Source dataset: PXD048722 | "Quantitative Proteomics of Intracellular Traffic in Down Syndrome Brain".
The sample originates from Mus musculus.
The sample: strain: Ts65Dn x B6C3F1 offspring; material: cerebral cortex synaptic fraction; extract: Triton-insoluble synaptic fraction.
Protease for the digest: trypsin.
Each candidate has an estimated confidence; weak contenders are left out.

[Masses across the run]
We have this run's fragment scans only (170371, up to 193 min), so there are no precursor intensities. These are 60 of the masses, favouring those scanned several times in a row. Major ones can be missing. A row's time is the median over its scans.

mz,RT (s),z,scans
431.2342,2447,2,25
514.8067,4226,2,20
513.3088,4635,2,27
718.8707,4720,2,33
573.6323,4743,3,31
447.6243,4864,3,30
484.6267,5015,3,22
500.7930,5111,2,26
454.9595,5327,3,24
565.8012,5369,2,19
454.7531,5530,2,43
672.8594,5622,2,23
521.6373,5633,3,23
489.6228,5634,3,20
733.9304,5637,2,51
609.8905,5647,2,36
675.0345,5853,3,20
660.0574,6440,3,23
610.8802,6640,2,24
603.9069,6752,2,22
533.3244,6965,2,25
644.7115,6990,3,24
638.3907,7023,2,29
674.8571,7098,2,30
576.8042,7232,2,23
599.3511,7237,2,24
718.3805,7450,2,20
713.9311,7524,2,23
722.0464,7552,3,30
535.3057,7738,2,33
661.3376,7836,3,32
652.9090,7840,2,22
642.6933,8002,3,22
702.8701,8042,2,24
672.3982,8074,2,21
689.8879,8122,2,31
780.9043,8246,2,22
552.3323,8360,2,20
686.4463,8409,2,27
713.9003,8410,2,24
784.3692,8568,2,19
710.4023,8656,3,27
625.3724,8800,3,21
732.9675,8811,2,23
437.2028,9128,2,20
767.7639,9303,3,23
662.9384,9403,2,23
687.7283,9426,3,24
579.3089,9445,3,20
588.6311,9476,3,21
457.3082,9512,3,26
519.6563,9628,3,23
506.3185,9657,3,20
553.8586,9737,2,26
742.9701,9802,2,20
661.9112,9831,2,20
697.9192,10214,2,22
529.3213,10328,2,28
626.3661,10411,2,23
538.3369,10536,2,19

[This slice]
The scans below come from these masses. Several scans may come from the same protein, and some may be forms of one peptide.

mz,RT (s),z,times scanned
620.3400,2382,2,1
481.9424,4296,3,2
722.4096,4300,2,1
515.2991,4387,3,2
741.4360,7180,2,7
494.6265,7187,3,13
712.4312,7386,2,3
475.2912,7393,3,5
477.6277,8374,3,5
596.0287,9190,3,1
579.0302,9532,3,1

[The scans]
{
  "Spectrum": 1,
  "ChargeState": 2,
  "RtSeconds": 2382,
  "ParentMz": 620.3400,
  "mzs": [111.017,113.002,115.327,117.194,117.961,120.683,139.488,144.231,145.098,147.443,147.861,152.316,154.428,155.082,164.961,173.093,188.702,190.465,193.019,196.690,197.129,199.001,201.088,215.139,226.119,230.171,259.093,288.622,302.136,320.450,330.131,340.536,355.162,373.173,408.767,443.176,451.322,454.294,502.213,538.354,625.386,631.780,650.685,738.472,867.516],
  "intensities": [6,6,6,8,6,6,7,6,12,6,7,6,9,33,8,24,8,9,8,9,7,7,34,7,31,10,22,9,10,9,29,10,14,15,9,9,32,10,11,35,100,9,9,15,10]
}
Ion assignments: 451.322 [y1 +K[+304.2071]], 538.354 [y2 +S], 625.386 [y3 +S], 738.472 [y4 +I], 867.516 [y5 +E], 173.093 [b2 +AT], 373.173 [b4 +AE], 502.213 [b5 +E], 155.082 [b2-H2O], 226.119 [b3-H2O], 355.162 [b4-H2O], 145.098 [a2], 201.088 [int. AE], 259.093 [int. EE], 302.136 [int. TAE], 330.131 [int. AEE]
Potential peptides: {"ATAEEISSK[+304.2071]": "99%"}

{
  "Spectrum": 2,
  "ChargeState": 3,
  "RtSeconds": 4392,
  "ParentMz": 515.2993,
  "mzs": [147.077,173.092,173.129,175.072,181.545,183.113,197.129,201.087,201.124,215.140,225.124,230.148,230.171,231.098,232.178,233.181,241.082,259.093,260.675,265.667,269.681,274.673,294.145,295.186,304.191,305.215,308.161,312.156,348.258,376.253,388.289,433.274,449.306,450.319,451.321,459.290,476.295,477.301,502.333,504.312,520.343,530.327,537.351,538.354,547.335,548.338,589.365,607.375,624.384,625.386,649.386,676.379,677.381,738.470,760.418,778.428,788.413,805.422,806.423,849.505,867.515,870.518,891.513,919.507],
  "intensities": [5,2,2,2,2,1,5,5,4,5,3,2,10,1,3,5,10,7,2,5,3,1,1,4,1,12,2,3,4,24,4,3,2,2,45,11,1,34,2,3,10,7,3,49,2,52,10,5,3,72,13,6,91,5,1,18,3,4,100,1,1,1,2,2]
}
Relative to scan 1, this peptide measures about 304.21 Da heavier. The peaks in common include that scan's y1, y2, y3, y4 and y5. Shifted by that mass: that scan's b2 to 477.301, b4 to 677.381, b5 to 806.423.
Ion assignments: 451.321 [y1 +K[+304.2071]], 538.354 [y2 +S], 269.681 [y2++], 625.386 [y3 +S], 738.470 [y4 +I], 867.515 [y5 +E], 376.253 [b1 +[+304.2071]-A], 477.301 [b2 +T], 548.338 [b3 +A], 677.381 [b4 +E], 806.423 [b5 +E], 919.507 [b6 +I], 260.675 [y2-H2O++], 607.375 [y3-H2O], 304.191 [y3-H2O++], 849.505 [y5-H2O], 459.290 [b2-H2O], 530.327 [b3-H2O], 788.413 [b5-H2O], 348.258 [a1], 449.306 [a2], 520.343 [a3], 649.386 [a4], 778.428 [a5], 891.513 [a6], 147.077 [int. SS-CO], 173.092 [int. TA], 173.129 [int. IS-CO], 175.072 [int. SS], 183.113 [int. IS-H2O], 201.087 [int. AE], 201.124 [int. IS], 231.098 [int. EE-CO], 241.082 [int. EE-H2O], 259.093 [int. EE], 305.215 [intact tag]
Potential peptides: {"[+304.2071]-ATAEEISSK[+304.2071]": "99%"}

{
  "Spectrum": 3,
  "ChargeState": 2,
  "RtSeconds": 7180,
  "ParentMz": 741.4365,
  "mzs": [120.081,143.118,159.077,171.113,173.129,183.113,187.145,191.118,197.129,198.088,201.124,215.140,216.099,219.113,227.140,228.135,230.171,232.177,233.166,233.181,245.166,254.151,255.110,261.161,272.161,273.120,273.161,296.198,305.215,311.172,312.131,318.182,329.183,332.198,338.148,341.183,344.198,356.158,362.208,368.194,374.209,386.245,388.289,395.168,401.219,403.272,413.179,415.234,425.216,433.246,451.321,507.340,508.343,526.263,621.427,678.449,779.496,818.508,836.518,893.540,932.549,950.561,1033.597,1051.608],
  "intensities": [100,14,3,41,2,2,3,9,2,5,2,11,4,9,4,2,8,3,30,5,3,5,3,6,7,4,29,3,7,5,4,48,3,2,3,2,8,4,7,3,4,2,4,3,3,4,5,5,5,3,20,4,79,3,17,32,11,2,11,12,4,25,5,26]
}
Ion assignments: 451.321 [y1 +K[+304.2071]], 508.343 [y2 +G], 621.427 [y3 +L], 678.449 [y4 +G], 779.496 [y5 +T], 836.518 [y6 +G], 893.540 [y7 +G], 950.561 [y8 +G], 1051.608 [y9 +T], 171.113 [b2 +VA], 318.182 [b3 +F], 818.508 [y6-H2O], 932.549 [y8-H2O], 1033.597 [y9-H2O], 143.118 [a2], 159.077 [int. TG], 187.145 [int. IT-CO], 191.118 [int. AF-CO], 197.129 [int. IT-H2O], 198.088 [int. TGG-H2O], 215.140 [int. IT], 216.099 [int. TGG], 219.113 [int. AF], 228.135 [int. GLG], 233.166 [int. FI-CO], 254.151 [int. ITG-H2O], 261.161 [int. FI], 272.161 [int. ITG], 273.120 [int. TGGG], 329.183 [int. ITGG], 332.198 [int. AFI], 344.198 [int. FIT-H2O], 362.208 [int. FIT], 433.246 [int. AFIT], 120.081 [immonium F], 305.215 [intact tag]
Potential peptides: {"VAFITGGGTGLGK[+304.2071]": "99%"}

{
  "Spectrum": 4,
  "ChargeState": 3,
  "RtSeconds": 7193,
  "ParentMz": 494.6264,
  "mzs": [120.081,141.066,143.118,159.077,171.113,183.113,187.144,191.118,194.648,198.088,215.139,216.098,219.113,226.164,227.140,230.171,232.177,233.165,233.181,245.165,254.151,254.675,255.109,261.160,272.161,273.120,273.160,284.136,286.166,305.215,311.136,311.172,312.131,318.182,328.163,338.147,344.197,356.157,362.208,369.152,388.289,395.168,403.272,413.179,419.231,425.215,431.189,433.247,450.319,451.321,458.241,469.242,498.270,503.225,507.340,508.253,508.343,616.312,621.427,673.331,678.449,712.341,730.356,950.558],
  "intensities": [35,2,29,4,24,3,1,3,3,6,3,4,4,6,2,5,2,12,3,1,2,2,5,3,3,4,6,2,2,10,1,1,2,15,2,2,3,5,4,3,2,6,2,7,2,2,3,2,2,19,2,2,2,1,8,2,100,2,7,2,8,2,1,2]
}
Same neutral mass as scan 3, at another charge and at about the same time. The peaks in common include scan 3's b2, b3, y1, y2, y3, y4 and y8.
Ion assignments: 451.321 [y1 +K[+304.2071]], 226.164 [y1++], 508.343 [y2 +G], 254.675 [y2++], 621.427 [y3 +L], 678.449 [y4 +G], 950.558 [y8], 171.113 [b2 +VA], 318.182 [b3 +F], 143.118 [a2], 141.066 [int. TG-H2O], 159.077 [int. TG], 187.144 [int. IT-CO], 191.118 [int. AF-CO], 198.088 [int. TGG-H2O], 215.139 [int. IT], 216.098 [int. TGG], 219.113 [int. AF], 233.165 [int. FI-CO], 254.151 [int. ITG-H2O], 261.160 [int. FI], 272.161 [int. ITG], 273.120 [int. TGGG], 344.197 [int. FIT-H2O], 362.208 [int. FIT], 419.231 [int. FITG], 433.247 [int. AFIT], 120.081 [immonium F], 305.215 [intact tag]
Potential peptides: {"VAFITGGGTGLGK[+304.2071]": "99%"}

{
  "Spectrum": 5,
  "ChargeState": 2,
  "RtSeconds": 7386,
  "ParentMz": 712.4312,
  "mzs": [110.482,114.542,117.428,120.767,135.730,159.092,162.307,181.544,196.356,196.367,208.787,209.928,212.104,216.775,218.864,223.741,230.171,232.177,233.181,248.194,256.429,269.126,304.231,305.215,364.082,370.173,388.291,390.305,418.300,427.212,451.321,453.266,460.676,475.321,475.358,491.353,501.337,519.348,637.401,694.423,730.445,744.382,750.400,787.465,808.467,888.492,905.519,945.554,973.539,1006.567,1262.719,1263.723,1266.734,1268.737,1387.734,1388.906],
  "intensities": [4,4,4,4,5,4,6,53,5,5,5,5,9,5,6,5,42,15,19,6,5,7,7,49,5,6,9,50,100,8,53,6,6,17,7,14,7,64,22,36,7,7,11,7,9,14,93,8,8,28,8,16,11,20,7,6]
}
Ion assignments: 451.321 [y1 +K[+304.2071]], 637.401 [y2 +W], 694.423 [y3 +G], 808.467 [y4 +N], 905.519 [y5 +P], 453.266 [y5++], 1006.567 [y6 +T], 418.300 [b1 +[+304.2071]-L], 519.348 [b2 +T], 730.445 [b4 +PN], 787.465 [b5 +G], 973.539 [b6 +W], 888.492 [y5-NH3], 501.337 [b2-H2O], 390.305 [a1], 491.353 [a2], 945.554 [a6], 212.104 [int. PN], 269.126 [int. PNG], 370.173 [int. TPNG], 159.092 [immonium W], 305.215 [intact tag]
Potential peptides: {"[+304.2071]-LTPNGWK[+304.2071]": "99%"}

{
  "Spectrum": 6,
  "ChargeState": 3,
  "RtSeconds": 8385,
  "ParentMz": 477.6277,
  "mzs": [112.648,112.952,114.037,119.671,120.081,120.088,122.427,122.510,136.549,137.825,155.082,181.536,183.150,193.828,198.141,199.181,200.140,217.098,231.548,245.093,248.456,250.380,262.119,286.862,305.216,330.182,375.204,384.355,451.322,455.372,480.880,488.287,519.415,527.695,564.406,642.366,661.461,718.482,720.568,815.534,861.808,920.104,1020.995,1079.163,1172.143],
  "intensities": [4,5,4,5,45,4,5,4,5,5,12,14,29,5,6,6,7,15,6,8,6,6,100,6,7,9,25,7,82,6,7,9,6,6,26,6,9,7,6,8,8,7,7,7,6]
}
Ion assignments: 451.322 [y1 +K[+304.2071]], 564.406 [y2 +I], 661.461 [y3 +P], 718.482 [y4 +G], 815.534 [y5 +P], 262.119 [b2 +FN], 375.204 [b3 +I], 488.287 [b4 +I], 245.093 [b2-NH3], 155.082 [int. PG], 120.081 [immonium F], 305.216 [intact tag]
Potential peptides: {"FNIIQPGPIK[+304.2071]": "99%"}

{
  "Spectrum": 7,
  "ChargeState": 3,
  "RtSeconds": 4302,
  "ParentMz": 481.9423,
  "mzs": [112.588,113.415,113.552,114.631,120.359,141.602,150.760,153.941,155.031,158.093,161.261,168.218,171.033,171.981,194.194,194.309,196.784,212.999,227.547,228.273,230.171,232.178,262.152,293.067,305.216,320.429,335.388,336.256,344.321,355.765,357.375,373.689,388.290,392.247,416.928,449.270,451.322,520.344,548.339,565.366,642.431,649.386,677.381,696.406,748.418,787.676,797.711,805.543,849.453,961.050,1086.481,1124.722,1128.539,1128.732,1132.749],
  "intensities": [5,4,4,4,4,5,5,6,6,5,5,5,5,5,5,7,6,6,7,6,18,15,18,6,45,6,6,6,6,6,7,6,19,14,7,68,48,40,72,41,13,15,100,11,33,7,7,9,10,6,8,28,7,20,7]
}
Ion assignments: 451.322 [y1 +K[+304.2071]], 565.366 [y2 +N], 696.406 [y3 +M], 392.247 [b1 +[+304.2071]-S], 449.270 [b2 +G], 548.339 [b3 +V], 677.381 [b4 +E], 748.418 [b5 +A], 520.344 [a3], 649.386 [a4], 305.216 [intact tag]
Potential peptides: {"[+304.2071]-SGVEAMNK[+304.2071]": "99%"}

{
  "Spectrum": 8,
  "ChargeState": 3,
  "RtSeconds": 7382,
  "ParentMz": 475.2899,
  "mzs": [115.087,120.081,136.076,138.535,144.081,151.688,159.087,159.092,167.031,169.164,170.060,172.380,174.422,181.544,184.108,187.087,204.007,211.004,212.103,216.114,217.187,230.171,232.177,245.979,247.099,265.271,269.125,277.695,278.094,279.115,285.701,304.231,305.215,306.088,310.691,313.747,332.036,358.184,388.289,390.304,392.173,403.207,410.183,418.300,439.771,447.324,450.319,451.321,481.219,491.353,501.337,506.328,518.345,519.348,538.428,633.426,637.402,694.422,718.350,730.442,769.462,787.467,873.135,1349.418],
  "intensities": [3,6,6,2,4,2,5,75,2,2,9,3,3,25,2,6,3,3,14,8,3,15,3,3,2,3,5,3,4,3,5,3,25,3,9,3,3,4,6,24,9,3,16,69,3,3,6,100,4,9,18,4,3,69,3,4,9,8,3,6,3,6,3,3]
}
Same neutral mass as scan 5, at another charge and at about the same time. The peaks in common include scan 5's b1, b2, b4, b5, y1, y2 and y3.
Ion assignments: 451.321 [y1 +K[+304.2071]], 637.402 [y2 +W], 694.422 [y3 +G], 418.300 [b1 +[+304.2071]-L], 519.348 [b2 +T], 730.442 [b4 +PN], 787.467 [b5 +G], 310.691 [y2-NH3++], 501.337 [b2-H2O], 769.462 [b5-H2O], 390.304 [a1], 491.353 [a2], 184.108 [int. PN-CO], 212.103 [int. PN], 269.125 [int. PNG], 159.092 [immonium W], 305.215 [intact tag]
Potential peptides: {"[+304.2071]-LTPNGWK[+304.2071]": "95%"}

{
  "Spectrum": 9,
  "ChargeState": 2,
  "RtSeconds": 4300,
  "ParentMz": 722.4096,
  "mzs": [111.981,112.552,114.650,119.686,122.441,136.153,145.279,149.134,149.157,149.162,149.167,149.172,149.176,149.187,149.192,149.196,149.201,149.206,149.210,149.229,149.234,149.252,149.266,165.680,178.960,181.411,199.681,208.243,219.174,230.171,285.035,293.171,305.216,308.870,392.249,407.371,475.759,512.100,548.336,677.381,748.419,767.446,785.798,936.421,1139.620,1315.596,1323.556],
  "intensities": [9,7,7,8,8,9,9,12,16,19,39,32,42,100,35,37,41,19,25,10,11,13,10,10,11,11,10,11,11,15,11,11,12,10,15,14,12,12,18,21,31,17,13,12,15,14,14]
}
Same neutral mass as scan 7, at another charge and at about the same time. Recurring here: scan 7's b1, b3, b4 and b5.
Ion assignments: 767.446 [y4], 392.249 [b1 +[+304.2071]-S], 548.336 [b3 +GV], 677.381 [b4 +E], 748.419 [b5 +A], 305.216 [intact tag]
Potential peptides: {"[+304.2071]-SGVEAMNK[+304.2071]": "90%"}

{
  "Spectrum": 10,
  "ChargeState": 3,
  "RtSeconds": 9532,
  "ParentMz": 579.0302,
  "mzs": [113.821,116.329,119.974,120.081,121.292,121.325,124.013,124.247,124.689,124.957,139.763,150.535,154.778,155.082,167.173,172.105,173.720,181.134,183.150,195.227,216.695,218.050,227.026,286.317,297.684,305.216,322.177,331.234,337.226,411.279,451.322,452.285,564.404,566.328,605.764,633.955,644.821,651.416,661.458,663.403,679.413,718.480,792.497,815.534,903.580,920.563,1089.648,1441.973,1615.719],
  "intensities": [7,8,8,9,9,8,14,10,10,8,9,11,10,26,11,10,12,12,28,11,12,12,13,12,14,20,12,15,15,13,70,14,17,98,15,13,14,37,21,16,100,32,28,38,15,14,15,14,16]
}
Against scan 6, this peptide measures about 304.21 Da heavier. Shared peaks include scan 6's y1, y2, y3, y4 and y5. Shifted by that mass: scan 6's b2 to 566.328, b3 to 679.413, b4 to 792.497.
Ion assignments: 451.322 [y1 +K[+304.2071]], 564.404 [y2 +I], 661.458 [y3 +P], 331.234 [y3++], 718.480 [y4 +G], 815.534 [y5 +P], 452.285 [b1 +[+304.2071]-F], 566.328 [b2 +N], 679.413 [b3 +I], 792.497 [b4 +I], 920.563 [b5 +Q], 651.416 [a3], 155.082 [int. PG], 120.081 [immonium F], 305.216 [intact tag]
Potential peptides: {"[+304.2071]-FNIIQPGPIK[+304.2071]": "99%"}

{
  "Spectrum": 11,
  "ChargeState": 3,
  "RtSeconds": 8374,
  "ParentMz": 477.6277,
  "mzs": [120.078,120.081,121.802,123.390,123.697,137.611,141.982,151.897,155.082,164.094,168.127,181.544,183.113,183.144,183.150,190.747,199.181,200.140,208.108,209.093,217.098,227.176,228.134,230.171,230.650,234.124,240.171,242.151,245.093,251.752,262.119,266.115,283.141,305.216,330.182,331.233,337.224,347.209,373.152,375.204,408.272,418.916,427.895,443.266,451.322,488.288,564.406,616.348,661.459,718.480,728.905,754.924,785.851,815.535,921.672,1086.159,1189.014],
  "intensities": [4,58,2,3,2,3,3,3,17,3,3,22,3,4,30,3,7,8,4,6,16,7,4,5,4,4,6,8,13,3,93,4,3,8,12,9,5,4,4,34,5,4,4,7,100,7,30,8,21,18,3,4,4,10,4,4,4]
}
Same precursor as scan 6 and at about the same time. Shared peaks include scan 6's b2, b3, b4, y1, y2, y3, y4 and y5.
Ion assignments: 451.322 [y1 +K[+304.2071]], 564.406 [y2 +I], 661.459 [y3 +P], 331.233 [y3++], 718.480 [y4 +G], 815.535 [y5 +P], 408.272 [y5++], 262.119 [b2 +FN], 375.204 [b3 +I], 488.288 [b4 +I], 616.348 [b5 +Q], 245.093 [b2-NH3], 234.124 [a2], 347.209 [a3], 155.082 [int. PG], 199.181 [int. II-CO], 200.140 [int. NI-CO], 227.176 [int. II], 228.134 [int. NI], 242.151 [int. IQ], 283.141 [int. QPG], 120.081 [immonium F], 305.216 [intact tag]
Potential peptides: {"FNIIQPGPIK[+304.2071]": "99%"}

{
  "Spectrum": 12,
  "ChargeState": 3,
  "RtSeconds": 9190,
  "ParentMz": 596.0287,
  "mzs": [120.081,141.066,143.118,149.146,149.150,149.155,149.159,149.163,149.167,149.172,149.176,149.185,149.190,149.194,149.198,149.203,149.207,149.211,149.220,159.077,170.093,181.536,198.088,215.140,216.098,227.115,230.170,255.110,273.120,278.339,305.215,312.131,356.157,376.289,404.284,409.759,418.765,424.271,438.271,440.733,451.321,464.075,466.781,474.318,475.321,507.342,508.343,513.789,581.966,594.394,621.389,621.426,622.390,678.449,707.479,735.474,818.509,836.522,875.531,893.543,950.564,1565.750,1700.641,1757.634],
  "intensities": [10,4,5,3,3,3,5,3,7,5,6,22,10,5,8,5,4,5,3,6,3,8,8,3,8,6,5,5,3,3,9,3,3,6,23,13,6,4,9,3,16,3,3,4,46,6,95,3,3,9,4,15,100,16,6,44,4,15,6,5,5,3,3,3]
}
Against scan 3, this peptide measures about 304.21 Da heavier. Recurring here: that scan's y1, y2, y3 and y4. Moved by the same mass: scan 3's b2 to 475.321, b3 to 622.390.
Ion assignments: 451.321 [y1 +K[+304.2071]], 508.343 [y2 +G], 621.426 [y3 +L], 678.449 [y4 +G], 418.765 [y6++ +GT], 404.284 [b1 +[+304.2071]-V], 475.321 [b2 +A], 622.390 [b3 +F], 735.474 [b4 +I], 836.522 [b5 +T], 893.543 [b6 +G], 950.564 [b7 +G], 409.759 [y6-H2O++], 438.271 [y7-H2O++], 466.781 [y8-H2O++], 818.509 [b5-H2O], 875.531 [b6-H2O], 376.289 [a1], 594.394 [a3], 707.479 [a4], 141.066 [int. TG-H2O], 159.077 [int. TG], 198.088 [int. TGG-H2O], 215.140 [int. IT], 216.098 [int. TGG], 273.120 [int. TGGG], 120.081 [immonium F], 305.215 [intact tag]
Potential peptides: {"[+304.2071]-VAFITGGGTGLGK[+304.2071]": "99%"}

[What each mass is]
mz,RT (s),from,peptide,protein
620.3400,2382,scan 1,ATAEEISSK[+304.2071],Decr1
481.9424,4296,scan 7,[+304.2071]-SGVEAMNK[+304.2071],Decr1
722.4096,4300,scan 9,[+304.2071]-SGVEAMNK[+304.2071],Decr1
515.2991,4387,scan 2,[+304.2071]-ATAEEISSK[+304.2071],Decr1
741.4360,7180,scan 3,VAFITGGGTGLGK[+304.2071],Decr1
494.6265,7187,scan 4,VAFITGGGTGLGK[+304.2071],Decr1
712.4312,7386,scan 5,[+304.2071]-LTPNGWK[+304.2071],Decr1
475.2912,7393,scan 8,[+304.2071]-LTPNGWK[+304.2071],Decr1
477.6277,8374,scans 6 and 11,FNIIQPGPIK[+304.2071],Decr1
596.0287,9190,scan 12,[+304.2071]-VAFITGGGTGLGK[+304.2071],Decr1
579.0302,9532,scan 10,[+304.2071]-FNIIQPGPIK[+304.2071],Decr1

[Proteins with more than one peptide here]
- Scans 1, 2, 3, 4, 5, 6, 7, 8, 9, 10, 11 and 12: 5 peptides of 2,4-dienoyl-CoA reductase [(3E)-enoyl-CoA-producing], mitochondrial (Decr1, Q9CQ62). These scans cover residues 61-73, 98-106, 156-162, 215-222 and 235-244 of its 335 residues.